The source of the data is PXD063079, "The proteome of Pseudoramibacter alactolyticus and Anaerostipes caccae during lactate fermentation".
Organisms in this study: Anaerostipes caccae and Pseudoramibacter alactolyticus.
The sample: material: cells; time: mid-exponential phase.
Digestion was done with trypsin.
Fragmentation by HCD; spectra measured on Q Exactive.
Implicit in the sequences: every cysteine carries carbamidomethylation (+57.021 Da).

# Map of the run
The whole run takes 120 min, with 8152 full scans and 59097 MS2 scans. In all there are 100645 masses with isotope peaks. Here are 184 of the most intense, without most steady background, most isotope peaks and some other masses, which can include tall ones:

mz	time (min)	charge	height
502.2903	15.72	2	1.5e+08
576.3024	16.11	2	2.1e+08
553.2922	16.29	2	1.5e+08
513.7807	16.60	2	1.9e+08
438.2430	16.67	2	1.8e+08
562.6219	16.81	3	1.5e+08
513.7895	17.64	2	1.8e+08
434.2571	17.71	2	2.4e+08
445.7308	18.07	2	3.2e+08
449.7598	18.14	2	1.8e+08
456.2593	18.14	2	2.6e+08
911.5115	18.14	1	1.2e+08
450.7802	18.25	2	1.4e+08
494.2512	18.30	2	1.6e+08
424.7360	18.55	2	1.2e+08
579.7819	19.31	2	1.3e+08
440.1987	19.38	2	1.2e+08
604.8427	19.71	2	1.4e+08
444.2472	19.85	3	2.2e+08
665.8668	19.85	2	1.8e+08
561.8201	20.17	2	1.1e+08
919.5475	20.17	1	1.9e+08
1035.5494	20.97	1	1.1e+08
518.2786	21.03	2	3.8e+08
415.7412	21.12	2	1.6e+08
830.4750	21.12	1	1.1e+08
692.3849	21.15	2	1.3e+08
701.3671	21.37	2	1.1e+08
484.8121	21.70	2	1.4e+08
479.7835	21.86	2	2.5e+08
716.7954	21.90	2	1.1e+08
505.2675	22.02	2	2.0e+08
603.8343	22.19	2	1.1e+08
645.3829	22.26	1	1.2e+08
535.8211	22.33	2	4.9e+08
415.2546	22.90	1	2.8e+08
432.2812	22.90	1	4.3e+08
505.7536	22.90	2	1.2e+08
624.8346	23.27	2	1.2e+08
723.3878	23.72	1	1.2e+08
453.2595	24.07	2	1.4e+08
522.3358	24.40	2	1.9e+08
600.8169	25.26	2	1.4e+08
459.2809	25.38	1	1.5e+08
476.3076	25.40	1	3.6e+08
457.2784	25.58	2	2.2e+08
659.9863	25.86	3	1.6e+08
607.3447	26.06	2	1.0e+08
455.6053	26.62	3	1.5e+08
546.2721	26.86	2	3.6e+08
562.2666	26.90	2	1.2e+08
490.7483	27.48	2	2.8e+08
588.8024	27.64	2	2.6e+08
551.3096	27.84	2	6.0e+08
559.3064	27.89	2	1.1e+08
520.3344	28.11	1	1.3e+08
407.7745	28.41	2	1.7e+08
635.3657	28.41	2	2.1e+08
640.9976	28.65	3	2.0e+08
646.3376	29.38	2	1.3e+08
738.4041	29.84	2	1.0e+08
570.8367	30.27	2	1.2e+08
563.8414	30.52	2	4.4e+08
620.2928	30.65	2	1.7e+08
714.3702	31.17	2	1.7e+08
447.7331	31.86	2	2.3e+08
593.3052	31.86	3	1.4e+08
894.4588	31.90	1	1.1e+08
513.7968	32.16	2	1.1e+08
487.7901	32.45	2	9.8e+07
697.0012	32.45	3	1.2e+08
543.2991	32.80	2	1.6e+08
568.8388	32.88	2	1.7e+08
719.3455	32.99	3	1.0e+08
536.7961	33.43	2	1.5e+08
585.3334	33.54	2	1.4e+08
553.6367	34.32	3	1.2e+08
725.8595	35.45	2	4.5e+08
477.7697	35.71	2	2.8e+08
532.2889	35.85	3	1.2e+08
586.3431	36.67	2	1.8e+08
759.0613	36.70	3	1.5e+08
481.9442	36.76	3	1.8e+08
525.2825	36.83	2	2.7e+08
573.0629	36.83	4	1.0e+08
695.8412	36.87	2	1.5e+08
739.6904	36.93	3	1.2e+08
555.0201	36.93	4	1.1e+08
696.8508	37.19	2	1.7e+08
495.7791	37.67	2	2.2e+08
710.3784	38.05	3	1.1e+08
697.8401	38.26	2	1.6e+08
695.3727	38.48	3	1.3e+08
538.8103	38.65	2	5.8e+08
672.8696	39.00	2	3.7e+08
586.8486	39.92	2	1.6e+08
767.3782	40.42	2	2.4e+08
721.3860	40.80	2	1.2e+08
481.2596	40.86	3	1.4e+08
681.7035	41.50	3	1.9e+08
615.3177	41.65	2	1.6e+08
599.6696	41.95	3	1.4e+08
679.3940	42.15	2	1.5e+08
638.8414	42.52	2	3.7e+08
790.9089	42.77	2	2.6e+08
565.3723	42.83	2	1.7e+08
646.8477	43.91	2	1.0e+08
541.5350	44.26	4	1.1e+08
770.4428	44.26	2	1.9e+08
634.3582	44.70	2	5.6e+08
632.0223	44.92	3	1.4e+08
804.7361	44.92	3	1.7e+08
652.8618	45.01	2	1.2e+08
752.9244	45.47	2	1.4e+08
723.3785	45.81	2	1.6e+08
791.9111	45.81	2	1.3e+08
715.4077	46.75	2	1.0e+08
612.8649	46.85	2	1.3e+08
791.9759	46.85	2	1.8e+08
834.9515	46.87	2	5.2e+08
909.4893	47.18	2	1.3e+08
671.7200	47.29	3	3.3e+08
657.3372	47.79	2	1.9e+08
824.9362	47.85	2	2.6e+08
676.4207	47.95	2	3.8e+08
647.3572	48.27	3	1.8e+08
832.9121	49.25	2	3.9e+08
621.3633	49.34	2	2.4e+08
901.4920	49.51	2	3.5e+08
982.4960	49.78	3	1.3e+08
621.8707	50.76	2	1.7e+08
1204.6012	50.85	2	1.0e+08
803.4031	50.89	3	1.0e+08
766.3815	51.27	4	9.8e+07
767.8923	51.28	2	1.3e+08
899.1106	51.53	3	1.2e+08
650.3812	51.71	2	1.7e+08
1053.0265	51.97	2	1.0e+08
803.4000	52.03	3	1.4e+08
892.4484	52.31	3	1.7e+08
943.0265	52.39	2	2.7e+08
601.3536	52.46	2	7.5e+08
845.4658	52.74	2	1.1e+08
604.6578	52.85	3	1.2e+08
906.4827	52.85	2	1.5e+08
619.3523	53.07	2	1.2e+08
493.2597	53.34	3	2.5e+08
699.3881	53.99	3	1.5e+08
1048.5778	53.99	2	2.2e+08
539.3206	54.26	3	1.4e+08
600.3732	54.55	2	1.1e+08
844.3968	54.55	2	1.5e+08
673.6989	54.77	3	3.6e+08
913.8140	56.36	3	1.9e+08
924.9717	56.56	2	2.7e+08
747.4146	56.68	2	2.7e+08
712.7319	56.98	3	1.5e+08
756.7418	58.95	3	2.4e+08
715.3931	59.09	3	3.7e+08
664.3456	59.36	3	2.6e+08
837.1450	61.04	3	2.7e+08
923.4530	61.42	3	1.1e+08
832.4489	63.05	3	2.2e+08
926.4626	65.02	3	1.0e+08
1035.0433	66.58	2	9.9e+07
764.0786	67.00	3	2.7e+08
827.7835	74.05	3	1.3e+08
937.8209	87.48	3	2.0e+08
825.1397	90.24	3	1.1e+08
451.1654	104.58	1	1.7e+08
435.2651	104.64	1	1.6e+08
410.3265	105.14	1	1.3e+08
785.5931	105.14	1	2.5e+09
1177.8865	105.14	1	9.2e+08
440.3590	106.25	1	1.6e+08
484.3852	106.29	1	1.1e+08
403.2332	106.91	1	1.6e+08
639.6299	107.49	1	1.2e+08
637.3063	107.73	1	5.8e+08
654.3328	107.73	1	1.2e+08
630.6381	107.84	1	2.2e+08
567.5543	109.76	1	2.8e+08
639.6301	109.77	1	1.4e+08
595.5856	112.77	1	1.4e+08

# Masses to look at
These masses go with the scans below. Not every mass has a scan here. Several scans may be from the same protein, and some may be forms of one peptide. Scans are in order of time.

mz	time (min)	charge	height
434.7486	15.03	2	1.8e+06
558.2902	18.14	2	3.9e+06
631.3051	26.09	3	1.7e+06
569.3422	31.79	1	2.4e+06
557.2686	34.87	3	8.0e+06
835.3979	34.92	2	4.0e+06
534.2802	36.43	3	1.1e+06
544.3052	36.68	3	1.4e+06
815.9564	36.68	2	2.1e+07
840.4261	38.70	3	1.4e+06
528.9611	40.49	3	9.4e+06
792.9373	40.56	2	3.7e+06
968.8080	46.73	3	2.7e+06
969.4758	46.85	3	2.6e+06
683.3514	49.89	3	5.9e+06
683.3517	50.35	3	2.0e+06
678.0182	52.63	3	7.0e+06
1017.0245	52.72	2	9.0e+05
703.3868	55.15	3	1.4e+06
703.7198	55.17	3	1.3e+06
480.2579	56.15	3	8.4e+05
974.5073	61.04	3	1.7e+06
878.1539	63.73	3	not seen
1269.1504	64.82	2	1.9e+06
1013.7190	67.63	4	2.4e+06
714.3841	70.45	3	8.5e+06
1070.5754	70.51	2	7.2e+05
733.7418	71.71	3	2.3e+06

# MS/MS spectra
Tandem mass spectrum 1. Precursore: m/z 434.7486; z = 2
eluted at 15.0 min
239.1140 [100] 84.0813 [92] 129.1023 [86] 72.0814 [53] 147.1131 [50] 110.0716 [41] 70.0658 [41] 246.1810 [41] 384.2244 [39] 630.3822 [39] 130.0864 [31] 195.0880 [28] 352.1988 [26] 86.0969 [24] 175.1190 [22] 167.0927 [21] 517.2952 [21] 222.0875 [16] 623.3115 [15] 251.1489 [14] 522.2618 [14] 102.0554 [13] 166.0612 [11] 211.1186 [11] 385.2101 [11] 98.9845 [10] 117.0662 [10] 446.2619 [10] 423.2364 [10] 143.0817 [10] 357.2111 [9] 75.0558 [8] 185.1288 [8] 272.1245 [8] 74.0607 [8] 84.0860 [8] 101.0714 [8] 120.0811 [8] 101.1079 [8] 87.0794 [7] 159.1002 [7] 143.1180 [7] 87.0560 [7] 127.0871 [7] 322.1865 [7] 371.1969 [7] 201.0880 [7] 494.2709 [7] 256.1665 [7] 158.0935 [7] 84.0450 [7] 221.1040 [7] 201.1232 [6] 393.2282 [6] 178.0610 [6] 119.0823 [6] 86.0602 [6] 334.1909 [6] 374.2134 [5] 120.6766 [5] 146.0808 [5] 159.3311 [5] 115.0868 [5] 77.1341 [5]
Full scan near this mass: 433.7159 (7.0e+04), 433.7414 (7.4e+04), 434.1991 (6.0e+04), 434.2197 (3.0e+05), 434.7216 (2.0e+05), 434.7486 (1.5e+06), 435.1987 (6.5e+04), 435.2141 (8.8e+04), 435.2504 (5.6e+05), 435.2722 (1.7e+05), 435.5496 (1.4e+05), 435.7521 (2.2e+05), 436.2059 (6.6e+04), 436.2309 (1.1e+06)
Peaks accounted for: {"72.0814": "imm V", "74.0607": "a1", "84.0450": "imm E-H2O", "84.0813": "imm K-NH3", "86.0969": "imm L/I", "101.1079": "imm K", "102.0554": "imm E", "110.0716": "imm H", "115.0868": "int AA-CO", "129.1023": "y1-H2O", "130.0864": "y1-NH3", "143.0817": "int AA", "147.1131": "y1", "185.1288": "int LA", "201.0880": "int AE", "211.1186": "a2", "221.1040": "b2-H2O", "239.1140": "b2", "246.1810": "y2", "251.1489": "int HL", "256.1665": "int LAA", "272.1245": "int AAE", "322.1865": "int HLA", "334.1909": "b3-H2O", "352.1988": "b3", "357.2111": "y3-H2O", "384.2244": "y7^2+", "385.2101": "int LAAE", "423.2364": "b4", "446.2619": "y4", "494.2709": "b5", "517.2952": "y5", "623.3115": "b6", "630.3822": "y6"}
Possible peptides: {"THLAAEVK": "firm, 99%"}

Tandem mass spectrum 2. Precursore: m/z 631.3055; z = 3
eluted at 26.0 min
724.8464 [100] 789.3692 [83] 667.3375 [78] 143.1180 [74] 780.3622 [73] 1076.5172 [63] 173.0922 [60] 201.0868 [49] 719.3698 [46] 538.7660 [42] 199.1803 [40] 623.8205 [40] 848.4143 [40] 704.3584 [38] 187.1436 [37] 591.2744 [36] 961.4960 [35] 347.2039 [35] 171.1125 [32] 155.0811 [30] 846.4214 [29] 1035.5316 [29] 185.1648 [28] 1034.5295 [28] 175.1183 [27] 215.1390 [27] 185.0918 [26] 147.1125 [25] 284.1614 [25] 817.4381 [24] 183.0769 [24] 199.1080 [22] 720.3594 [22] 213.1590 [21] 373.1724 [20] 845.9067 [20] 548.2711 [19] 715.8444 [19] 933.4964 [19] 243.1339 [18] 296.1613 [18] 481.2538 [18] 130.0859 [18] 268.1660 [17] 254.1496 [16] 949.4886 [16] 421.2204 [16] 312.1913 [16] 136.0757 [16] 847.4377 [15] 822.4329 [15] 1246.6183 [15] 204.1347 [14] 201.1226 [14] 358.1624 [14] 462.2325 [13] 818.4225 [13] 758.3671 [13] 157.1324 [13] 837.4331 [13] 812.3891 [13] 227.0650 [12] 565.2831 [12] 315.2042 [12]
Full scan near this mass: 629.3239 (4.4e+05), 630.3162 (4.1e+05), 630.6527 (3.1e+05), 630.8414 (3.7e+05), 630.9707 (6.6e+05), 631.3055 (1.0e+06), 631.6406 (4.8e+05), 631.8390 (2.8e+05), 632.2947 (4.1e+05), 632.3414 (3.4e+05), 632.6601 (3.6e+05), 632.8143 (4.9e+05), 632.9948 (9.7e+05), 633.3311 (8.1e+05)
Peaks accounted for: {"143.1180": "int GL-CO", "171.1125": "int GL", "173.0922": "a2", "175.1183": "y1", "183.0769": "b2-H2O", "201.0868": "b2", "215.1390": "int IE-CO", "243.1339": "int IE", "296.1613": "b3-H2O", "347.2039": "y3", "358.1624": "int IED", "373.1724": "int KED", "462.2325": "y4", "481.2538": "y8^2+", "538.7660": "y9^2+", "591.2744": "y5", "623.8205": "y11^2+", "667.3375": "y12^2+", "715.8444": "y13-H2O^2+", "719.3698": "y6", "724.8464": "y13^2+", "780.3622": "y14-H2O^2+", "789.3692": "y14^2+", "845.9067": "y15^2+", "848.4143": "y7", "961.4960": "y8", "1076.5172": "y9", "1246.6183": "y11"}
Possible peptides: {"EAIEDSGLDLEKEDTAR at M+1": "firm, 99%"}

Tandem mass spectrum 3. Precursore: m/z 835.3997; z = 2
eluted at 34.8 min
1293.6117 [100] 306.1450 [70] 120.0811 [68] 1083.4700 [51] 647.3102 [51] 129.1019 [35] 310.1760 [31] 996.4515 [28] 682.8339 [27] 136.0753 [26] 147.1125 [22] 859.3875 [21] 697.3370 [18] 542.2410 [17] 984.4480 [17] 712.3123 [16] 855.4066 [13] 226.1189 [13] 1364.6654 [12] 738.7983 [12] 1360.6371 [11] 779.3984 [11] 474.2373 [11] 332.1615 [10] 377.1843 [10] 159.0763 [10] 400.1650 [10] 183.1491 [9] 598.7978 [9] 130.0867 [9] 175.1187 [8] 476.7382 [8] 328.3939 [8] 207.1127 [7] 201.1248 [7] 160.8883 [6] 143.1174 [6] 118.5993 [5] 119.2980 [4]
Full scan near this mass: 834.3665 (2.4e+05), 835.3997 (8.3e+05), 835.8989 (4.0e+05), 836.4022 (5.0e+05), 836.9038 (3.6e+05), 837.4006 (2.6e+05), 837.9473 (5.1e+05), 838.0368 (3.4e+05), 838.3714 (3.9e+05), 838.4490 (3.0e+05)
Peaks accounted for: {"120.0811": "imm F", "129.1019": "y1-H2O", "130.0867": "y1-NH3", "136.0753": "imm Y", "147.1125": "y1", "159.0763": "b2", "201.1248": "int IS", "306.1450": "b3", "310.1760": "y2", "377.1843": "b4", "400.1650": "int HFD", "474.2373": "b5", "542.2410": "y9^2+", "647.3102": "y11^2+", "682.8339": "y12^2+", "712.3123": "y6", "859.3875": "y7", "996.4515": "y8", "1083.4700": "y9", "1293.6117": "y11", "1360.6371": "b13", "1364.6654": "y12"}
Possible peptides: {"TGFAPISHFDASEYK": "firm, 99%"}

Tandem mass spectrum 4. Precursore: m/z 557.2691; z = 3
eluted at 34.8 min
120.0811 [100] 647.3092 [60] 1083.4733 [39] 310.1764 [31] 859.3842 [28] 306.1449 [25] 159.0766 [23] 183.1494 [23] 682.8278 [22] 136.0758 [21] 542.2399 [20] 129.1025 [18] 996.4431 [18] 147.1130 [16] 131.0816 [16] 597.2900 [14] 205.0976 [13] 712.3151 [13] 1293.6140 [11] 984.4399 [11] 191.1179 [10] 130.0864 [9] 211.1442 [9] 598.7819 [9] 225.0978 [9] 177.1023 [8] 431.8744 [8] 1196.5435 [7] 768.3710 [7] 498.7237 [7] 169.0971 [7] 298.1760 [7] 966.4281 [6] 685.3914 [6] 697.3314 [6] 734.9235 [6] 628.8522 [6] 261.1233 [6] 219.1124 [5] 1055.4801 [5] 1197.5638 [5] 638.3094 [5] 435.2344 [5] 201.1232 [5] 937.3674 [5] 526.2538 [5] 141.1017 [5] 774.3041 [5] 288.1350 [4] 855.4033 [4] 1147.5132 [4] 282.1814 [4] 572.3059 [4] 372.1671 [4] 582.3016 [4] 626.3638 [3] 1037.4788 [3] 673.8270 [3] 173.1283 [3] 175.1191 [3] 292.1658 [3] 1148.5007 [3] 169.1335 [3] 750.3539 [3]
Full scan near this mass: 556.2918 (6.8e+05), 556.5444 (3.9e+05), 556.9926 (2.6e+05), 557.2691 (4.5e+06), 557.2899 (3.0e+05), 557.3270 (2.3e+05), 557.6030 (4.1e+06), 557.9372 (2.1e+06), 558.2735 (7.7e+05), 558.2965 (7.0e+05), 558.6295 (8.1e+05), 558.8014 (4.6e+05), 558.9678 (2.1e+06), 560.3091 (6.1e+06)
The same neutral mass as scan 3, at another charge and at about the same time. The peaks in common include that scan's y6, y7, y8, y9, y9^2+, y11, y11^2+ and y12^2+.
Peaks accounted for: {"120.0811": "imm F", "129.1025": "y1-H2O", "130.0864": "y1-NH3", "131.0816": "a2", "136.0758": "imm Y", "141.1017": "int AP-CO", "147.1130": "y1", "159.0766": "b2", "169.0971": "int AP", "173.1283": "int IS-CO", "177.1023": "int GF-CO", "183.1494": "int PI-CO", "191.1179": "int FA-CO", "201.1232": "int IS", "205.0976": "int GF", "211.1442": "int PI", "219.1124": "int FA", "225.0978": "int SH", "282.1814": "int API", "288.1350": "b3-H2O", "292.1658": "y2-H2O", "298.1760": "int PIS", "306.1449": "b3", "310.1764": "y2", "372.1671": "int SHF", "435.2344": "int PISH", "498.7237": "y8^2+", "526.2538": "y4", "542.2399": "y9^2+", "582.3016": "int PISHF", "597.2900": "y5", "598.7819": "y10^2+", "638.3094": "y11-H2O^2+", "647.3092": "y11^2+", "673.8270": "y12-H2O^2+", "682.8278": "y12^2+", "697.3314": "int PISHFD", "712.3151": "y6", "859.3842": "y7", "996.4431": "y8", "1083.4733": "y9", "1293.6140": "y11"}
Possible peptides: {"TGFAPISHFDASEYK": "firm, 99%"}

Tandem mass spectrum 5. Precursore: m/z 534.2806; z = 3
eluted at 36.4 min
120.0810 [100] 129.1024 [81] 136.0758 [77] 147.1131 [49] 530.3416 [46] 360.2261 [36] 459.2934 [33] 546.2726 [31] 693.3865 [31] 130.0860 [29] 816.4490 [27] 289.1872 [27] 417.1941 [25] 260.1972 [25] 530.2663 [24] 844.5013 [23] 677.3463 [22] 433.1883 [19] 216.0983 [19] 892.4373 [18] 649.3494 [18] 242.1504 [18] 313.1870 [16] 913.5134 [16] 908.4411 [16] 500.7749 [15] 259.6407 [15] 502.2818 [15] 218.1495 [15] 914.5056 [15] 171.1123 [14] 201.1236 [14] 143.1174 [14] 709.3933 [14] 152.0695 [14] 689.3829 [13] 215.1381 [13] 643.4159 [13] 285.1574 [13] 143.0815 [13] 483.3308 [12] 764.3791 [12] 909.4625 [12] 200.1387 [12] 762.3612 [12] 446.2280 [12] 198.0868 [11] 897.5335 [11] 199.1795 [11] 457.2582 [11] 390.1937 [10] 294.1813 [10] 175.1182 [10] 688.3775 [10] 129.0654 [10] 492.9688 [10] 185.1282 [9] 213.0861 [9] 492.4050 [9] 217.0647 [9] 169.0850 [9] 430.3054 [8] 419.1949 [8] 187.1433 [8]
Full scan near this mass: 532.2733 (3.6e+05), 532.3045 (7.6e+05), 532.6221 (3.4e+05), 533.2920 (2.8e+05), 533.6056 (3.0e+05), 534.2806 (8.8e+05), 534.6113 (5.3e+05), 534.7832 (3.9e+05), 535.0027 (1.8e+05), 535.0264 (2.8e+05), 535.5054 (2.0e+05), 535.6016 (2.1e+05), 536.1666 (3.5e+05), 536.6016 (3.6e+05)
Peaks accounted for: {"120.0810": "imm F", "129.1024": "y1-H2O", "130.0860": "y1-NH3", "136.0758": "imm Y", "143.0815": "int AA", "143.1174": "int AV-CO", "147.1131": "y1", "171.1123": "int AV", "198.0868": "int SQ-H2O", "200.1387": "y2-H2O", "201.1236": "y2-NH3", "216.0983": "int SQ", "218.1495": "y2", "242.1504": "int AVA", "289.1872": "y3", "313.1870": "int AVAA", "360.2261": "y4", "433.1883": "b3", "446.2280": "y9-NH3^2+", "459.2934": "y5", "546.2726": "b4", "649.3494": "y12^2+", "693.3865": "y7", "762.3612": "b6-H2O", "908.4411": "b7"}
Possible peptides: {"RM(ox)ELFSQYAVAAAK": "firm, 99%"}

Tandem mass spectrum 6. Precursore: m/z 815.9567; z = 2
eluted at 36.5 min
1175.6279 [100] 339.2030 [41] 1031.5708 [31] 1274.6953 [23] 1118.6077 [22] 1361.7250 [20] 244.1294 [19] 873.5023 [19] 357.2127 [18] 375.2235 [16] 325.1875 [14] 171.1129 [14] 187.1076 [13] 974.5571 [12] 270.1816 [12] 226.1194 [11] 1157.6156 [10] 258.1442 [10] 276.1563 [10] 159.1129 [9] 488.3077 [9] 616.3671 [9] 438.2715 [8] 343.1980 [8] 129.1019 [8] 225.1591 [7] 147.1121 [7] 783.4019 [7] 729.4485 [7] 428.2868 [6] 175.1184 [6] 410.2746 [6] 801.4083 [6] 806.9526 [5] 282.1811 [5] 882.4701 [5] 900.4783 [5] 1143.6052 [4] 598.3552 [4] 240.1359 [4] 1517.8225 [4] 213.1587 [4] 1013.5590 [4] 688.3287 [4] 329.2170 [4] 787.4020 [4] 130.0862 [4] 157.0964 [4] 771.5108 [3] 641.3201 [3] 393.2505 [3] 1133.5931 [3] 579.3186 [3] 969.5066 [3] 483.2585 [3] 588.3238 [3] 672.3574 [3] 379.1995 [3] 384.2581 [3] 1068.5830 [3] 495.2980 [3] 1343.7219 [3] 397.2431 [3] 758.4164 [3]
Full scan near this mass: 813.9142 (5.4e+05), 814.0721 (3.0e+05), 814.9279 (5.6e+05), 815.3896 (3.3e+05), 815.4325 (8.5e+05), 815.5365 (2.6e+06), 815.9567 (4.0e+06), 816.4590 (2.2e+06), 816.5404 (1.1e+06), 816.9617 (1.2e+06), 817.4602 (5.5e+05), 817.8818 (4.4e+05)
Peaks accounted for: {"129.1019": "y1-H2O", "130.0862": "y1-NH3", "147.1121": "y1", "157.0964": "int GV", "159.1129": "int VS-CO", "171.1129": "b2", "187.1076": "int VS", "213.1587": "int IV", "226.1194": "int GVS-H2O", "244.1294": "int GVS", "258.1442": "y2-H2O", "270.1816": "b3", "276.1563": "y2", "329.2170": "a4", "339.2030": "b4-H2O", "343.1980": "int GVSV", "357.2127": "b4", "375.2235": "y3", "438.2715": "b5-H2O", "488.3077": "y4", "495.2980": "b6-H2O", "579.3186": "y12-H2O^2+", "588.3238": "y12^2+", "598.3552": "y5-H2O", "616.3671": "y5", "672.3574": "y14-H2O^2+", "729.4485": "y6", "758.4164": "b9", "806.9526": "precursor-H2O^2+", "873.5023": "y8", "974.5571": "y9", "1013.5590": "y10-H2O", "1031.5708": "y10", "1118.6077": "y11", "1143.6052": "b13", "1157.6156": "y12-H2O", "1175.6279": "y12", "1274.6953": "y13", "1343.7219": "y14-H2O", "1361.7250": "y14", "1517.8225": "y16"}
Possible peptides: {"IGVSVGSGTGSLQIVEK": "firm, 99%"}

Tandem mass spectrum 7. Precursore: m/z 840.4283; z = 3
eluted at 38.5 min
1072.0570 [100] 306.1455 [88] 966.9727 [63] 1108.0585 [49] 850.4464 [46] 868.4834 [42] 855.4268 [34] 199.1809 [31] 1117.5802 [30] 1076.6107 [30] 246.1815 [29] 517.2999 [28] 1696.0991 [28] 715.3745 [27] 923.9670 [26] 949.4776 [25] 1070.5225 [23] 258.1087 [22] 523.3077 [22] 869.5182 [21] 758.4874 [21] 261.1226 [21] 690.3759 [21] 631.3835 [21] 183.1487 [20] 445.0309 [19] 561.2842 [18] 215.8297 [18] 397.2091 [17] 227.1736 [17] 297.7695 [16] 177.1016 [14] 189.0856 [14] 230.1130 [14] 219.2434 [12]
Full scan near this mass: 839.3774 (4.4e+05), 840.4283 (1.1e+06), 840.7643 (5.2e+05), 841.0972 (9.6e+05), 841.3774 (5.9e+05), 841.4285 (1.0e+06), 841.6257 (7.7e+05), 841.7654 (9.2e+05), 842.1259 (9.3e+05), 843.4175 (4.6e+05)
Compared with scan 4, this peptide measures about 849.48 Da heavier. Shared peaks include that scan's b3. Shifted by that mass, divided by the ion's charge: that scan's y9^2+ to 966.9727 (y17^2+ here), y11^2+ to 1072.0570 (y19^2+ here).
Peaks accounted for: {"246.1815": "y2", "306.1455": "b3", "397.2091": "b8-H2O^2+", "517.2999": "y5", "715.3745": "y13-NH3^2+", "868.4834": "y8", "966.9727": "y17^2+", "1072.0570": "y19^2+"}
Possible peptides: {"TGFAPISHFDASEYKTHLAAEVK": "good, 90%"}

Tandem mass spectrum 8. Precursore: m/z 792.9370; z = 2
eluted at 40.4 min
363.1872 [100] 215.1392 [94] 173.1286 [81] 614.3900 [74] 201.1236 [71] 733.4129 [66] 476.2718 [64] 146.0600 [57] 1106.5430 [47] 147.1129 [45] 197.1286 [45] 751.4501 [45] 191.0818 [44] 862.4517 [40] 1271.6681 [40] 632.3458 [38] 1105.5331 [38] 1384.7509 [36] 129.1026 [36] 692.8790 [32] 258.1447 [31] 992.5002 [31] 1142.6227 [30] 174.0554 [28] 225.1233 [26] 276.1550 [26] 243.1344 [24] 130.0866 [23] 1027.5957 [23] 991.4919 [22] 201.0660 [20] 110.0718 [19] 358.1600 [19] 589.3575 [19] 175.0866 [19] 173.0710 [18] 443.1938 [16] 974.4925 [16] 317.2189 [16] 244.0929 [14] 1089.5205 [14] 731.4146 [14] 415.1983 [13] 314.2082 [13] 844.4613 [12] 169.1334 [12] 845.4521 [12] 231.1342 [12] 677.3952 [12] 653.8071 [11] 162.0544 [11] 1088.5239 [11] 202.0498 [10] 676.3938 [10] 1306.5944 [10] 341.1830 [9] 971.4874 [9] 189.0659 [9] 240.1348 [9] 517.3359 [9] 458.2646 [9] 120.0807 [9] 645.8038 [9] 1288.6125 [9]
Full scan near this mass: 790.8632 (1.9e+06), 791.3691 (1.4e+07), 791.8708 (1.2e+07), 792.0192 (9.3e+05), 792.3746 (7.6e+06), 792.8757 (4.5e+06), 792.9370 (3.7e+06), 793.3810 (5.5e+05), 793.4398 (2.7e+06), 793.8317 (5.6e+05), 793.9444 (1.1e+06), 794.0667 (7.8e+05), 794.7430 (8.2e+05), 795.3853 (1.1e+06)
Peaks accounted for: {"110.0718": "imm H", "129.1026": "y1-H2O", "130.0866": "y1-NH3", "147.1129": "y1", "173.1286": "a2", "201.1236": "b2", "240.1348": "int TVG-H2O", "258.1447": "int TVG", "314.2082": "b3", "317.2189": "y3", "358.1600": "int LED", "517.3359": "y5", "614.3900": "y6", "692.8790": "y12^2+", "733.4129": "y13-H2O^2+", "751.4501": "y7", "971.4874": "b8", "1027.5957": "y9", "1142.6227": "y10", "1271.6681": "y11", "1384.7509": "y12"}
Possible peptides: {"TVLEDYIHPTVGLK": "firm, 99%"}

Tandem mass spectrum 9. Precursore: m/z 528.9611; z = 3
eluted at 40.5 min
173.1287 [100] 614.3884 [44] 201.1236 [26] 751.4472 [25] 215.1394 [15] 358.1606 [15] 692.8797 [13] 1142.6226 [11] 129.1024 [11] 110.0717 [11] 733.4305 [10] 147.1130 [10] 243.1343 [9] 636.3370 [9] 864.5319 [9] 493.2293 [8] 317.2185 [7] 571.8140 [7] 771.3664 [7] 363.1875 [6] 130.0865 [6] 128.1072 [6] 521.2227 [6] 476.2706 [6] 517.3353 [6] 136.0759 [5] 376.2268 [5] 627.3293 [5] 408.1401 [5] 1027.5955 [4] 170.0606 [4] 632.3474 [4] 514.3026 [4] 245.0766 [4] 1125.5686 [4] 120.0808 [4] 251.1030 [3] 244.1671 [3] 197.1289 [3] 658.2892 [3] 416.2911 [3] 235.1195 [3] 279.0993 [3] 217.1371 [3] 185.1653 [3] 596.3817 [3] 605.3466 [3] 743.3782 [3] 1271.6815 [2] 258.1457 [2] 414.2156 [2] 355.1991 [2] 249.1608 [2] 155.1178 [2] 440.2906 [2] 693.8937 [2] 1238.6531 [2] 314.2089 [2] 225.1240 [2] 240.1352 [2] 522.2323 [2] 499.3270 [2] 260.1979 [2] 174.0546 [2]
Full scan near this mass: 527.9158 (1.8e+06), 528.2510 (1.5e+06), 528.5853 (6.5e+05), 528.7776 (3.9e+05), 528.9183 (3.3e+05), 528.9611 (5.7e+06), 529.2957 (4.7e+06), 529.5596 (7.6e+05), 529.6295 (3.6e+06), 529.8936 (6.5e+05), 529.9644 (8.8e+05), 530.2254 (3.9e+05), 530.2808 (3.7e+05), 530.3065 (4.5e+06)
The same neutral mass as scan 8, at another charge and at about the same time. Recurring here: scan 8's y1, y3, y5, y6, y7, y9, y10 and y12^2+.
Peaks accounted for: {"110.0717": "imm H", "129.1024": "y1-H2O", "130.0865": "y1-NH3", "136.0759": "imm Y", "147.1130": "y1", "173.1287": "a2", "201.1236": "b2", "215.1394": "int LE-CO", "225.1240": "int LE-H2O", "235.1195": "int HP", "240.1352": "int TVG-H2O", "243.1343": "int LE", "245.0766": "int ED", "251.1030": "int DY-CO", "258.1457": "int TVG", "260.1979": "y2", "279.0993": "int DY", "314.2089": "b3", "317.2185": "y3", "355.1991": "int PTVG", "358.1606": "int LED", "376.2268": "y7^2+", "408.1401": "int EDY", "414.2156": "int YIH", "416.2911": "y4", "499.3270": "y5-H2O", "514.3026": "y9^2+", "517.3353": "y5", "521.2227": "int LEDY", "571.8140": "y10^2+", "596.3817": "y6-H2O", "614.3884": "y6", "627.3293": "y11-H2O^2+", "636.3370": "y11^2+", "692.8797": "y12^2+", "733.4305": "y7-H2O", "751.4472": "y7", "864.5319": "y8", "1027.5955": "y9", "1142.6226": "y10"}
Possible peptides: {"TVLEDYIHPTVGLK": "firm, 99%"}

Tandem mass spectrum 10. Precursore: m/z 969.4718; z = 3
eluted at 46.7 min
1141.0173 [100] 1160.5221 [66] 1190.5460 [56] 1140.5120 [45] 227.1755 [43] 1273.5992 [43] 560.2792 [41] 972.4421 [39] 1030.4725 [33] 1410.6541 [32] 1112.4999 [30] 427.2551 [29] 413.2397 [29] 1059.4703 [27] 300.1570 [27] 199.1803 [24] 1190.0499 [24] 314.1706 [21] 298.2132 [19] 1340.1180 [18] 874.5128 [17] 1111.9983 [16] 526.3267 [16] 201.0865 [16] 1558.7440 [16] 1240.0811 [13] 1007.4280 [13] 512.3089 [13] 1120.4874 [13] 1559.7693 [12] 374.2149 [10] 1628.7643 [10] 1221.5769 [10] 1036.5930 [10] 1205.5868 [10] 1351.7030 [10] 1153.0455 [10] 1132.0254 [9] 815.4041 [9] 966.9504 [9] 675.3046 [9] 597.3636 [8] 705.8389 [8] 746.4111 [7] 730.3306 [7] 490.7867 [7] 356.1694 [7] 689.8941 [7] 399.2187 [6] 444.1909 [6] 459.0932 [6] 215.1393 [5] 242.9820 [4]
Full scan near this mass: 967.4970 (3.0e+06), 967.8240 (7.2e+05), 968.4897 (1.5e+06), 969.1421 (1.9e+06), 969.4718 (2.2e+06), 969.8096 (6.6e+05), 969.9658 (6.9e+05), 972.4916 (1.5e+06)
Peaks accounted for: {"199.1803": "a2", "201.0865": "int AE", "215.1393": "int IT", "227.1755": "b2", "298.2132": "b3", "300.1570": "int AEV", "314.1706": "int LAE", "356.1694": "int AFH", "374.2149": "y4", "413.2397": "int LAEV", "427.2551": "b4", "526.3267": "b5", "560.2792": "y6", "675.3046": "y7", "705.8389": "y14^2+", "972.4421": "y10", "1030.4725": "y21^2+", "1059.4703": "y11", "1111.9983": "y22^2+", "1112.4999": "y22^2+ isotope", "1140.5120": "y23^2+", "1141.0173": "y23^2+ isotope", "1160.5221": "y12", "1190.0499": "y24^2+", "1190.5460": "y24^2+ isotope", "1273.5992": "y13", "1410.6541": "y14", "1628.7643": "y16"}
Possible peptides: {"ILAEVVGYGATSDAFHITSPAEDGEGAAR at M+2": "firm, 99%"}

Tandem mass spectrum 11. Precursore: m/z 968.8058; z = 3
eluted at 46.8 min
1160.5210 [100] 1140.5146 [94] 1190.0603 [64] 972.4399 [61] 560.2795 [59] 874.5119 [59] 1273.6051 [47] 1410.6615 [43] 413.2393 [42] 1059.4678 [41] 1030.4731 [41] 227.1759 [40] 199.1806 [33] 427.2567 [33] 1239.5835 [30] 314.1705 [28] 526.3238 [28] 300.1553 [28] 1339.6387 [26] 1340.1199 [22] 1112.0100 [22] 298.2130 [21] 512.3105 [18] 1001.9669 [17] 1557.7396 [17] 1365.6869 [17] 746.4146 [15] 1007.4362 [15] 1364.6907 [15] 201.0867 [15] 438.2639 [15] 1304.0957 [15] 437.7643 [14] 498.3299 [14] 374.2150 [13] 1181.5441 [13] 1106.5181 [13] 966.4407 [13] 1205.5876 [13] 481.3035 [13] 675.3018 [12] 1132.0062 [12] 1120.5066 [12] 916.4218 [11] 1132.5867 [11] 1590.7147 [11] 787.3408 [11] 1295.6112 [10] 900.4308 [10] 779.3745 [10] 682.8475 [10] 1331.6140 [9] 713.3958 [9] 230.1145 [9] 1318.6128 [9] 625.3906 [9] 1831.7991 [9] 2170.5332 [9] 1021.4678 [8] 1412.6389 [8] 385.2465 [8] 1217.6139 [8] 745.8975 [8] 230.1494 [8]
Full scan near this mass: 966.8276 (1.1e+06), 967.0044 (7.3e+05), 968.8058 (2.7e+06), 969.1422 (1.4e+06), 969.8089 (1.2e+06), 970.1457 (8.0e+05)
Peaks accounted for: {"199.1806": "a2", "201.0867": "int AE", "227.1759": "b2", "230.1145": "int GAT", "298.2130": "b3", "300.1553": "int AEV", "314.1705": "int LAE", "374.2150": "y4", "413.2393": "int LAEV", "427.2567": "b4", "498.3299": "a5", "526.3238": "b5", "560.2795": "y6", "625.3906": "b6", "675.3018": "y7", "779.3745": "y15^2+", "966.4407": "y19^2+", "972.4399": "y10", "1001.9669": "y20^2+", "1021.4678": "y21-H2O^2+", "1030.4731": "y21^2+", "1059.4678": "y11", "1112.0100": "y22^2+", "1132.0062": "y23-NH3^2+", "1140.5146": "y23^2+", "1160.5210": "y12", "1181.5441": "y24-NH3^2+", "1190.0603": "y24^2+", "1239.5835": "y25^2+", "1273.6051": "y13", "1304.0957": "y26^2+", "1410.6615": "y14", "1557.7396": "y15"}
Possible peptides: {"ILAEVVGYGATSDAFHITSPAEDGEGAAR": "firm, 99%"}

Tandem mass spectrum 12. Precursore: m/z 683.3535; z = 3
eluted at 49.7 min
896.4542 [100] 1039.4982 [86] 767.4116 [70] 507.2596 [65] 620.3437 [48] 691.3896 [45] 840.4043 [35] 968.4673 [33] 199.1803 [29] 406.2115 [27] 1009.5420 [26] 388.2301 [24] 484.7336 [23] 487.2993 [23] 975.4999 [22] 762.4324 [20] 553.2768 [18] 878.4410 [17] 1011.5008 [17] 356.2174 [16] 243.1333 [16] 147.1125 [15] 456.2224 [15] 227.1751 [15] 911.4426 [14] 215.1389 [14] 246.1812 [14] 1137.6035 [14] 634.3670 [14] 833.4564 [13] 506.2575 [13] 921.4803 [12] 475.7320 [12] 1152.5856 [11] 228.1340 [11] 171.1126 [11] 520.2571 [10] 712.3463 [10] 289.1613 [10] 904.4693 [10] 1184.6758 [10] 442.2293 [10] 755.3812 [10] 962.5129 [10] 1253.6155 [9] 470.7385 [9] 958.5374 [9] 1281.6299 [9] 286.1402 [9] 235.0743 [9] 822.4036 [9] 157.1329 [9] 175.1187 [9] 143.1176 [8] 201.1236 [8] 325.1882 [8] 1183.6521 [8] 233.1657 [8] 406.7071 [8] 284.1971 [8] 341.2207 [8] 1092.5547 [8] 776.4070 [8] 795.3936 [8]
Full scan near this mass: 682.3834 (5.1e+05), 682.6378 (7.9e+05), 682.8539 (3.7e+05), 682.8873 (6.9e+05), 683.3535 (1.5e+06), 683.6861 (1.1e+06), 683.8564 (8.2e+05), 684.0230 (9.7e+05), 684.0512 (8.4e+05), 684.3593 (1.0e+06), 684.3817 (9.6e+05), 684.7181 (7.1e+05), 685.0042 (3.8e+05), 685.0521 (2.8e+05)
Peaks accounted for: {"143.1176": "int IG-CO", "147.1125": "y1", "171.1126": "int IG", "215.1389": "int IT", "228.1340": "int GLG", "235.0743": "b2", "243.1333": "int IE", "246.1812": "y2", "406.2115": "y3", "456.2224": "b10^2+", "475.7320": "b11-H2O^2+", "484.7336": "b11^2+", "507.2596": "y4", "520.2571": "b12^2+", "620.3437": "y5", "712.3463": "b7", "767.4116": "y6", "776.4070": "b9-CH4SO", "822.4036": "b9-H2O", "840.4043": "b9", "878.4410": "y7-H2O", "896.4542": "y7", "904.4693": "b11-CH4SO", "911.4426": "b10", "968.4673": "b11", "975.4999": "b12-CH4SO", "1009.5420": "y8", "1011.5008": "a12", "1039.4982": "b12", "1137.6035": "y10", "1152.5856": "b13", "1281.6299": "b14"}
Possible peptides: {"SM(ox)IGHGLGAAGAIEFITCVK": "firm, 99%"}

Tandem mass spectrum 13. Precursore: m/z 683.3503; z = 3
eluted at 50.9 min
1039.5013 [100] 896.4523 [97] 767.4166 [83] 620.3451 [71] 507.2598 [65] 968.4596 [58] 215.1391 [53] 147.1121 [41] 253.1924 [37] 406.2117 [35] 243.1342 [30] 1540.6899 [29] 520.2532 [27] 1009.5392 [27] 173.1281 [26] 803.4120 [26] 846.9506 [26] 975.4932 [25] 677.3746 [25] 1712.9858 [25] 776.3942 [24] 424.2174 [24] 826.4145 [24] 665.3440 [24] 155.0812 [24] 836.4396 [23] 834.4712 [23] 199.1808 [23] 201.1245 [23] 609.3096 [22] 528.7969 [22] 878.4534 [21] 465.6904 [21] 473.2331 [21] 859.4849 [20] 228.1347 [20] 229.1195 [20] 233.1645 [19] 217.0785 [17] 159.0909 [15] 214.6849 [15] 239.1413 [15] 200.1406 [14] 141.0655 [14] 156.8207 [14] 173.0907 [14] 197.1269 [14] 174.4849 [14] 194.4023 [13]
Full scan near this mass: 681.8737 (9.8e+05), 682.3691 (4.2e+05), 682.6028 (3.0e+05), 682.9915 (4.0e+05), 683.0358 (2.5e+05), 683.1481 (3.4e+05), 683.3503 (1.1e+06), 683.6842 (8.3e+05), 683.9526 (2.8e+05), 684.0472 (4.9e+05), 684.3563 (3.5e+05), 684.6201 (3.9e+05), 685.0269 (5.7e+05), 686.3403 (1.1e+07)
Same precursor as scan 12. Recurring here: scan 12's b12^2+, y1, y3, y4, y5, y6, y7 and y8.
Peaks accounted for: {"147.1121": "y1", "197.1269": "int IT-H2O", "215.1391": "int IT", "228.1347": "int GLG", "243.1342": "int IE", "406.2117": "y3", "507.2598": "y4", "520.2532": "b12^2+", "620.3451": "y5", "767.4166": "y6", "878.4534": "y7-H2O", "896.4523": "y7", "968.4596": "b11", "1009.5392": "y8", "1039.5013": "b12"}
Possible peptides: {"SM(ox)IGHGLGAAGAIEFITCVK": "good, 90%"}

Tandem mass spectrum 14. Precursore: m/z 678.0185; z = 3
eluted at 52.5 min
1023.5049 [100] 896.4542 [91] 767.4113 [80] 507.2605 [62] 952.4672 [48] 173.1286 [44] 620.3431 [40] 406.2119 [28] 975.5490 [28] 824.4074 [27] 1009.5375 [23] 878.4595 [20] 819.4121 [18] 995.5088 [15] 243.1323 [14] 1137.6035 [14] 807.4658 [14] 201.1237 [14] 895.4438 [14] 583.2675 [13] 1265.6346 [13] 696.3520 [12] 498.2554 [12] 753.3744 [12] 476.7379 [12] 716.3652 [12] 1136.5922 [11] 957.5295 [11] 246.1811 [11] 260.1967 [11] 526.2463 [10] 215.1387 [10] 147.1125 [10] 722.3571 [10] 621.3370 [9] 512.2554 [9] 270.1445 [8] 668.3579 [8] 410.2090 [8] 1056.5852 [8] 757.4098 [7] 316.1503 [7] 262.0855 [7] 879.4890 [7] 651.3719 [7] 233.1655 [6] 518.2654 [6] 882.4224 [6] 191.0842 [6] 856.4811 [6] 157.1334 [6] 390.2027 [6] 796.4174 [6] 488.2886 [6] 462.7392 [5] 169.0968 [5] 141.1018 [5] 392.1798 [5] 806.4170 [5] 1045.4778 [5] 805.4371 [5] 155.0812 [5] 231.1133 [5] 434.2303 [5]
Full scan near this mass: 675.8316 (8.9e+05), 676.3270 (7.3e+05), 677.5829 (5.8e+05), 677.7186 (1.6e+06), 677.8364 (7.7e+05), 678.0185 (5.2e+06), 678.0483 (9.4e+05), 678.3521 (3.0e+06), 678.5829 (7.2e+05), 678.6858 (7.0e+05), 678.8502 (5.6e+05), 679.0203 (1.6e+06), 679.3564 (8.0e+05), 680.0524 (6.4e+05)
Against scan 13, this peptide measures about 16.00 Da lighter. The peaks in common include that scan's y1, y3, y4, y5, y6, y7 and y8. Shifted by that mass, divided by the ion's charge: scan 13's b11 to 952.4672, b12 to 1023.5049, b12^2+ to 512.2554.
Peaks accounted for: {"147.1125": "y1", "191.0842": "a2", "215.1387": "int IT", "243.1323": "int IE", "246.1811": "y2", "262.0855": "int TC", "390.2027": "int IEF", "406.2119": "y3", "476.7379": "b11^2+", "507.2605": "y4", "512.2554": "b12^2+", "526.2463": "b5", "583.2675": "b6", "620.3431": "y5", "668.3579": "a7", "696.3520": "b7", "753.3744": "b8", "767.4113": "y6", "796.4174": "a9", "824.4074": "b9", "895.4438": "b10", "896.4542": "y7", "952.4672": "b11", "995.5088": "a12", "1009.5375": "y8", "1023.5049": "b12", "1136.5922": "b13", "1137.6035": "y10", "1265.6346": "b14"}
Possible peptides: {"SMIGHGLGAAGAIEFITCVK": "firm, 98%"}
Probable co-eluting peptide: TVDALSKLEVPAGVYIDIK [z=3] - b2 201.1237, y2 260.1967, b3 316.1503, y5 651.3719, y7 807.4658, b9 957.5295, y9 975.5490

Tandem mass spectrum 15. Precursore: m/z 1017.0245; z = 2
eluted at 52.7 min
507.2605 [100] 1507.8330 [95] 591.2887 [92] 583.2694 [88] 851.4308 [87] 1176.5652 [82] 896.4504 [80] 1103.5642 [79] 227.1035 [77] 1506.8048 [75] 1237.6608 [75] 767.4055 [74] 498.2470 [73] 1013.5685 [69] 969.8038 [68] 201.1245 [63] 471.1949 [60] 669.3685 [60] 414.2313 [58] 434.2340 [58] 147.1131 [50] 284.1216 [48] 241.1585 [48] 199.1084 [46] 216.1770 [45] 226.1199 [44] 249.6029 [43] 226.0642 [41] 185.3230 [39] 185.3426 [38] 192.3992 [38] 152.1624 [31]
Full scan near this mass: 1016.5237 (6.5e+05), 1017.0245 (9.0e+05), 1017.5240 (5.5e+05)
Peaks accounted for: {"147.1131": "y1", "507.2605": "y4", "583.2694": "b6", "767.4055": "y6", "896.4504": "y7", "1506.8048": "y15"}
Possible peptides: {"SMIGHGLGAAGAIEFITCVK at M+1": "good, 90%"}

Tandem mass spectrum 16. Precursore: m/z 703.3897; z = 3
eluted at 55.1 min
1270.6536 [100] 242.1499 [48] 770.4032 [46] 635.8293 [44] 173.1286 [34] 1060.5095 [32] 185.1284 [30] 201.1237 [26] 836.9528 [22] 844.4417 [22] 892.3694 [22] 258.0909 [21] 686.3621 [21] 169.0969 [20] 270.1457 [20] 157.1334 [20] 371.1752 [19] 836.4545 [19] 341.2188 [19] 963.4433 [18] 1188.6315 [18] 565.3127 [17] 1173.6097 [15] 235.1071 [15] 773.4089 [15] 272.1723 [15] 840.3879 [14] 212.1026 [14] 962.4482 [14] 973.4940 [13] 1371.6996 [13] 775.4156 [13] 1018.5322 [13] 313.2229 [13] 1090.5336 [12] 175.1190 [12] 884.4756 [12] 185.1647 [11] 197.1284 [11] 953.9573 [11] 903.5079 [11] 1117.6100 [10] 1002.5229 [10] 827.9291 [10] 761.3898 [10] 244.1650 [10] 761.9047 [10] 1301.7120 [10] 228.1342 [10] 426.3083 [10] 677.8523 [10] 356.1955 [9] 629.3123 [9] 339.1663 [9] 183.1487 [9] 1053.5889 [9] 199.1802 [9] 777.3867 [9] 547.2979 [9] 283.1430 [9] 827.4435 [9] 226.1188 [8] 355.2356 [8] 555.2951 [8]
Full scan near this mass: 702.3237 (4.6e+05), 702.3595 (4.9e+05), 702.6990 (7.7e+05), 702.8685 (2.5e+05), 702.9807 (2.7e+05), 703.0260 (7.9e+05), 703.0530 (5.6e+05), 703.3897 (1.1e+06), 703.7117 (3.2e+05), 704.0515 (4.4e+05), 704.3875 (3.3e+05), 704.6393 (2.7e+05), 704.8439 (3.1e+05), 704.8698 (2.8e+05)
Peaks accounted for: {"169.0969": "int PA", "173.1286": "int LS-CO", "175.1190": "y1", "201.1237": "int LS", "212.1026": "int NP", "228.1342": "int LN", "242.1499": "b3", "270.1457": "int PAT", "313.2229": "a4", "341.2188": "b4", "547.2979": "y4-H2O", "565.3127": "y4", "635.8293": "y11^2+", "677.8523": "y12-NH3^2+", "686.3621": "y12^2+", "761.3898": "y14-H2O^2+", "770.4032": "y14^2+", "773.4089": "y6", "844.4417": "y7", "973.4940": "y8", "1018.5322": "y19^2+", "1060.5095": "y9", "1117.6100": "b12-NH3", "1173.6097": "y10", "1270.6536": "y11", "1371.6996": "y12"}
Possible peptides: {"AGLVLNPATPLSEAAHYLNR at M+1": "good, 90%"}

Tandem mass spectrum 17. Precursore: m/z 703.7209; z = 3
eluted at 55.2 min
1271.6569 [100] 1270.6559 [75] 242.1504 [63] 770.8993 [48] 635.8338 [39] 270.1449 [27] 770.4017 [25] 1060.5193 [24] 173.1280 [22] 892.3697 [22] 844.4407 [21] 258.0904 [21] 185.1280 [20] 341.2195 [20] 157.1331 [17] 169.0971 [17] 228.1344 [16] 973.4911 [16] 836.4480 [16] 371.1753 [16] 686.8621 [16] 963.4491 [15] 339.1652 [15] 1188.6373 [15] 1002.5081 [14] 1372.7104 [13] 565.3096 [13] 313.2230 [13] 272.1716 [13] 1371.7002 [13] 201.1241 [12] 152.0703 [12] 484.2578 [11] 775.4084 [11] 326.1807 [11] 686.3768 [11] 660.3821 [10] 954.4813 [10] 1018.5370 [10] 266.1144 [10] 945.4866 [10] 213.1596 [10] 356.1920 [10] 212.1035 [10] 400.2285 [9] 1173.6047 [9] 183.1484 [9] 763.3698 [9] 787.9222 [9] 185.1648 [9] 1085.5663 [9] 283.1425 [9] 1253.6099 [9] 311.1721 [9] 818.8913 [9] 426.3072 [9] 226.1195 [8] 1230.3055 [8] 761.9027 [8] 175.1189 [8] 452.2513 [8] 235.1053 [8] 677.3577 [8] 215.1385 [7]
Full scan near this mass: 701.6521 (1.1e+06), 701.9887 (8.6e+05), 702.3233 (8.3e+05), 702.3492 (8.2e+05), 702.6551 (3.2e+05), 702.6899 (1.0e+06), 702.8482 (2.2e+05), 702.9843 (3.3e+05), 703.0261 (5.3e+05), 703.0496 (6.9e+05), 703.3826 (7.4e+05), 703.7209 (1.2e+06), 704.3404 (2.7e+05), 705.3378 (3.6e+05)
Peaks accounted for: {"175.1189": "y1", "242.1504": "b3", "270.1449": "int PAT", "283.1425": "int NPA", "313.2230": "a4", "341.2195": "b4", "565.3096": "y4", "635.8338": "y11^2+", "677.3577": "y12-H2O^2+", "770.4017": "y14^2+", "770.8993": "y14^2+ isotope", "844.4407": "y7", "973.4911": "y8", "1060.5193": "y9", "1173.6047": "y10", "1270.6559": "y11", "1271.6569": "y11 isotope", "1371.7002": "y12", "1372.7104": "y12 isotope"}
Possible peptides: {"AGLVLNPATPLSEAAHYLNR at M+2": "firm, 98%"}

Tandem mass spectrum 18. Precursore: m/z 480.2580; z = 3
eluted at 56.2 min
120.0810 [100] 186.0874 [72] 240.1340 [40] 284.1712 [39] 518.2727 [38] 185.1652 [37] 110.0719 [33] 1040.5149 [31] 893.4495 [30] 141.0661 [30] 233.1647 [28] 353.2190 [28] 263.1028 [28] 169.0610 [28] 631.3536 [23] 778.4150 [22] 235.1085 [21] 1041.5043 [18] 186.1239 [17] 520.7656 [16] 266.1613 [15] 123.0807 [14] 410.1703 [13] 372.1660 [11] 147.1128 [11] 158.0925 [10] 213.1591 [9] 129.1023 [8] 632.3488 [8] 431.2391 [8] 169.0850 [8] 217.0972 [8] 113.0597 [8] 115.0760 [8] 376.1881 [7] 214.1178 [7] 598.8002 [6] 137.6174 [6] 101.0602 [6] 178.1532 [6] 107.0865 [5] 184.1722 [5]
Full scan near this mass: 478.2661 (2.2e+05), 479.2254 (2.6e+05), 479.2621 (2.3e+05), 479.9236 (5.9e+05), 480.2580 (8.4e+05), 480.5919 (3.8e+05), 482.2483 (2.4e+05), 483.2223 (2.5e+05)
Peaks accounted for: {"110.0719": "imm H", "120.0810": "imm F", "129.1023": "y1-H2O", "147.1128": "y1", "158.0925": "a2", "169.0610": "b2-NH3", "185.1652": "int VI-CO", "186.0874": "b2", "186.1239": "int NV-CO", "213.1591": "int VI", "214.1178": "int NV", "217.0972": "int SF-H2O", "235.1085": "int SF", "263.1028": "int FD", "266.1613": "y2-H2O", "284.1712": "y2", "372.1660": "int SFH", "376.1881": "int IFD", "410.1703": "int FDF", "431.2391": "y3", "518.2727": "y4", "520.7656": "y8^2+", "631.3536": "y5", "778.4150": "y6", "893.4495": "y7", "1040.5149": "y8"}
Possible peptides: {"ANVIFDFISFHK at M+1": "firm, 99%"}

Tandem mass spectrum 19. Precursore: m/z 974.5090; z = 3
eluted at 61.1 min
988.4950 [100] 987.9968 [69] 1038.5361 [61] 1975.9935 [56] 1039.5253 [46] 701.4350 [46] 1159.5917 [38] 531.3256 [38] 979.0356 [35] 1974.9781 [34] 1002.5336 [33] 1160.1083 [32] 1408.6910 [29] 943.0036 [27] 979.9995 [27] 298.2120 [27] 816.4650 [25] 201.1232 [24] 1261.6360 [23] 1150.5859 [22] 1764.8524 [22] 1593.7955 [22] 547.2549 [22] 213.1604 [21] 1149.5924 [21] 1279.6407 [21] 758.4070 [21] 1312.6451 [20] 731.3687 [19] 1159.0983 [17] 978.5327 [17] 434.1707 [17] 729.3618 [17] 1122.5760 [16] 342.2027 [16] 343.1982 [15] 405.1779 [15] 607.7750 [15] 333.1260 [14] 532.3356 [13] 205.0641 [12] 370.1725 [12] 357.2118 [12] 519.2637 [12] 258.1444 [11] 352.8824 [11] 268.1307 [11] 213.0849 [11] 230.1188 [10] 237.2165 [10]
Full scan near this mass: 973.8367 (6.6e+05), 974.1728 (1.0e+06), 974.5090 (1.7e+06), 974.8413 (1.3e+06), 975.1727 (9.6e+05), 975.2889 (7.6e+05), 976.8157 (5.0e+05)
Peaks accounted for: {"258.1444": "y2-NH3", "298.2120": "b3", "343.1982": "int GAIT", "357.2118": "int VVTG", "405.1779": "int VTGM(ox)", "531.3256": "y4", "701.4350": "y6", "731.3687": "b8", "816.4650": "y7", "987.9968": "y17^2+", "988.4950": "y17^2+ isotope", "1002.5336": "y8", "1038.5361": "y18^2+", "1149.5924": "y9", "1150.5859": "y21-NH3^2+", "1159.0983": "y21^2+", "1159.5917": "y21^2+ isotope", "1261.6360": "y10-NH3", "1593.7955": "y13", "1764.8524": "y15", "1974.9781": "y17", "1975.9935": "y17 isotope"}
Possible peptides: {"VVVTGM(ox)GAITPIGNSVEEFWDGIKQQK at M+2": "good, 90%"}

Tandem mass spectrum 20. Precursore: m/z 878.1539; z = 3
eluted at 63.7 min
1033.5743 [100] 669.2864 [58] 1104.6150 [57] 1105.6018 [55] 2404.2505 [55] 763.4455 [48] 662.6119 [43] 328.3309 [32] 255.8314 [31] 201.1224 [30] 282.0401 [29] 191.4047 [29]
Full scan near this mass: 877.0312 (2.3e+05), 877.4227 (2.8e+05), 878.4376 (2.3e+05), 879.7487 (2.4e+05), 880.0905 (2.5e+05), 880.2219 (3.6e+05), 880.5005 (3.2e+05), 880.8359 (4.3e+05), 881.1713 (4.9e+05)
Peaks accounted for: {"201.1224": "int IS", "763.4455": "y7", "1033.5743": "y10", "1104.6150": "y11", "2404.2505": "y23"}
Possible peptides: {"VKPLVVPM(ox)MISNMAAGNVSLAFGLR at M+1": "speculative, 20%", "VKPLVVPMM(ox)ISNMAAGNVSLAFGLR at M+1": "speculative, 15%", "VKPLVVPMMISNM(ox)AAGNVSLAFGLR at M+1": "speculative, 15%"}
Positional isomers that this scan does not fully resolve.

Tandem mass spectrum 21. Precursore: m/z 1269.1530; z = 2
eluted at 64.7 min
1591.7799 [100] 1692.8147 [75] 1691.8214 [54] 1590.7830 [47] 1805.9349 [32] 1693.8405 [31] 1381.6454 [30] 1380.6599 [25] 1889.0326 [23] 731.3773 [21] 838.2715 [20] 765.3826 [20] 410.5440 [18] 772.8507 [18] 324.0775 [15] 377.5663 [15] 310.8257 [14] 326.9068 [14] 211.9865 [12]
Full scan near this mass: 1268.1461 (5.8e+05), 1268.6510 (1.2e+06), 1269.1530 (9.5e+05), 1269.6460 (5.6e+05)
Peaks accounted for: {"731.3773": "b8", "765.3826": "y6", "1380.6599": "y12", "1590.7830": "y14", "1591.7799": "y14 isotope", "1691.8214": "y15", "1692.8147": "y15 isotope"}
Possible peptides: {"VVVTGM(ox)GAITPIGNSVEEFWDGIK at M+2": "tentative, 60%"}

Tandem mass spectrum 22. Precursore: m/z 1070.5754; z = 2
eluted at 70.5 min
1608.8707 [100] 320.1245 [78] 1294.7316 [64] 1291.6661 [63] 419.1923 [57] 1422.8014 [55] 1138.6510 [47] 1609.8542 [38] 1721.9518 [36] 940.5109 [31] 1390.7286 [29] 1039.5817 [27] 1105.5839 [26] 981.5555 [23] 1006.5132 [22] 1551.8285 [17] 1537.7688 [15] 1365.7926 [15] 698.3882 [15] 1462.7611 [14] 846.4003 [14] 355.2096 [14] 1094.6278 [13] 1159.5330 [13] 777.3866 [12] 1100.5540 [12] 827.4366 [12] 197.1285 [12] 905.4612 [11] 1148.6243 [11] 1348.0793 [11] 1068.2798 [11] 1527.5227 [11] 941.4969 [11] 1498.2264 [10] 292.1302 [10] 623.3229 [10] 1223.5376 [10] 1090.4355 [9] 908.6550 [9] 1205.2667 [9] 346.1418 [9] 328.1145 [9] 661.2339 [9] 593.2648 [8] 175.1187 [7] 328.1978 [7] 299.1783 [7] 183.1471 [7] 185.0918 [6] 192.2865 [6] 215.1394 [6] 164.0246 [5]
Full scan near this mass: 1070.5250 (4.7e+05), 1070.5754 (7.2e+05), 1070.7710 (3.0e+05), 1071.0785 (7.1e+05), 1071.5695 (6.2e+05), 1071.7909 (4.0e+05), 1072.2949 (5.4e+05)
Peaks accounted for: {"197.1285": "int TL-H2O", "215.1394": "int TL", "292.1302": "a3", "320.1245": "b3", "355.2096": "y3", "419.1923": "b4", "698.3882": "y6", "827.4366": "y7", "846.4003": "b9", "940.5109": "y8", "1039.5817": "y9", "1138.6510": "y10", "1294.7316": "y12", "1365.7926": "y13", "1422.8014": "y14", "1551.8285": "y15", "1608.8707": "y16", "1721.9518": "y17"}
Possible peptides: {"DGFVIGEGAGVVVLETLEHAK": "firm, 99%"}
Probable co-eluting peptide: SSGEELFVWVTCPFVLNR [z=2] - y1 175.1187, y8 1006.5132, y9 1105.5839, y10 1291.6661, y11 1390.7286

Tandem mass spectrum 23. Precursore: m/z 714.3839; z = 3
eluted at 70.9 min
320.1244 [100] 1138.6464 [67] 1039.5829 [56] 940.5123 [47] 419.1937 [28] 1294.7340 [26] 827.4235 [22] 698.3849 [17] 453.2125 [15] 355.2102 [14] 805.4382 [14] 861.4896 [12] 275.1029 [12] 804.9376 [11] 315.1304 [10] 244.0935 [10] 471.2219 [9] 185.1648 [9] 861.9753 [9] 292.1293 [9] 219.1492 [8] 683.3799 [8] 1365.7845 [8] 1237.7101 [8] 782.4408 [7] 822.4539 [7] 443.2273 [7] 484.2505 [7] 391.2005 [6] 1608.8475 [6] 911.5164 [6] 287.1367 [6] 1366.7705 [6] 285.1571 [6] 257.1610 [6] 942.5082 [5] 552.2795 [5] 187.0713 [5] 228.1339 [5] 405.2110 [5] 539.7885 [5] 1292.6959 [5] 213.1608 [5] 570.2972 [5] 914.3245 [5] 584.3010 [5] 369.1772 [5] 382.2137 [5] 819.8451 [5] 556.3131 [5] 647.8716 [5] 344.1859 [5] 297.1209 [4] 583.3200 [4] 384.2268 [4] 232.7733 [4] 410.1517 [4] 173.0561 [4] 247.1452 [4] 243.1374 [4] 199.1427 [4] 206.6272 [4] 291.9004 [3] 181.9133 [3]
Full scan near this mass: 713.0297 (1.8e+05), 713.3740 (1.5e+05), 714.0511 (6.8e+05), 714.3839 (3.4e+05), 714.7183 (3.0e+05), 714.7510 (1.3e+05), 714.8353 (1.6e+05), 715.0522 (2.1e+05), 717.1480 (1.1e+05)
Peaks accounted for: {"173.0561": "b2", "185.1648": "int VI-CO", "187.0713": "int GE", "199.1427": "int VV", "213.1608": "int VI", "219.1492": "int FV-CO", "228.1339": "int AGV", "244.0935": "int GEG", "247.1452": "int FV", "285.1571": "int GAGV", "292.1293": "a3", "315.1304": "int GEGA", "320.1244": "b3", "355.2102": "y3", "391.2005": "a4", "405.2110": "y7-H2O^2+", "419.1937": "b4", "484.2505": "y4", "647.8716": "y12^2+", "683.3799": "y13^2+", "698.3849": "y6", "804.9376": "y16^2+", "805.4382": "y16^2+ isotope", "827.4235": "y7", "861.4896": "y17^2+", "940.5123": "y8", "1039.5829": "y9", "1138.6464": "y10", "1237.7101": "y11", "1294.7340": "y12", "1365.7845": "y13", "1608.8475": "y16"}
Possible peptides: {"DGFVIGEGAGVVVLETLEHAK at M+1": "firm, 99%"}

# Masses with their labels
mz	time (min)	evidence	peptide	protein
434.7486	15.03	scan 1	THLAAEVK	fabF
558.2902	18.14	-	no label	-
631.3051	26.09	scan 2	EAIEDSGLDLEKEDTAR at M+1	fabF
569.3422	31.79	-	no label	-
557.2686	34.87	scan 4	TGFAPISHFDASEYK	fabF
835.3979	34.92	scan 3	TGFAPISHFDASEYK	fabF
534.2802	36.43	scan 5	RM(ox)ELFSQYAVAAAK	fabF
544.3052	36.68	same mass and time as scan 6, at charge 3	IGVSVGSGTGSLQIVEK	fabF
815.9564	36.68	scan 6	IGVSVGSGTGSLQIVEK	fabF
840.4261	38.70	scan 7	TGFAPISHFDASEYKTHLAAEVK	fabF
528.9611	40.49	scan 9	TVLEDYIHPTVGLK	fabF
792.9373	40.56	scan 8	TVLEDYIHPTVGLK	fabF
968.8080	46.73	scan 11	ILAEVVGYGATSDAFHITSPAEDGEGAAR	fabF
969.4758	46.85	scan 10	ILAEVVGYGATSDAFHITSPAEDGEGAAR at M+2	fabF
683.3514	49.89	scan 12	SM(ox)IGHGLGAAGAIEFITCVK	fabF
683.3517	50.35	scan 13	SM(ox)IGHGLGAAGAIEFITCVK	fabF
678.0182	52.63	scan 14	SMIGHGLGAAGAIEFITCVK	fabF
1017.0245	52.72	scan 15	SMIGHGLGAAGAIEFITCVK at M+1	fabF
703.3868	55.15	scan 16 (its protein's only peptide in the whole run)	AGLVLNPATPLSEAAHYLNR at M+1	alsE (rests on one peptide)
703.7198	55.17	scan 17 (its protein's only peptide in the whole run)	AGLVLNPATPLSEAAHYLNR at M+2	alsE (rests on one peptide)
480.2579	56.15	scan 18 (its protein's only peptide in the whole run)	ANVIFDFISFHK at M+1	LysM domain protein (B0MH98) (rests on one peptide)
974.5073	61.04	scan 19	VVVTGM(ox)GAITPIGNSVEEFWDGIKQQK at M+2	fabF
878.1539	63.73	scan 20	VKPLVVPM(ox)MISNMAAGNVSLAFGLR at M+1 (only a guess)	fabF, if the peptide is right
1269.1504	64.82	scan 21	VVVTGM(ox)GAITPIGNSVEEFWDGIK at M+2 (uncertain)	fabF, if the peptide is right
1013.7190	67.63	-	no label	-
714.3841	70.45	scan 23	DGFVIGEGAGVVVLETLEHAK at M+1	fabF
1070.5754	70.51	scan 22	DGFVIGEGAGVVVLETLEHAK	fabF
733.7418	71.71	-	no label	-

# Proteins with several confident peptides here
- Scans 1, 2, 3, 4, 5, 6, 7, 8, 9, 10, 11, 12, 13, 14, 15, 19, 22 and 23: 11 peptides of 3-oxoacyl-[acyl-carrier-protein] synthase 2 (fabF, B0MI42, Anaerostipes caccae). These scans cover residues 7-56, 71-118, 228-248, 254-282 and 337-370 of its 414 residues. Scans 20 and 21 may belong here too.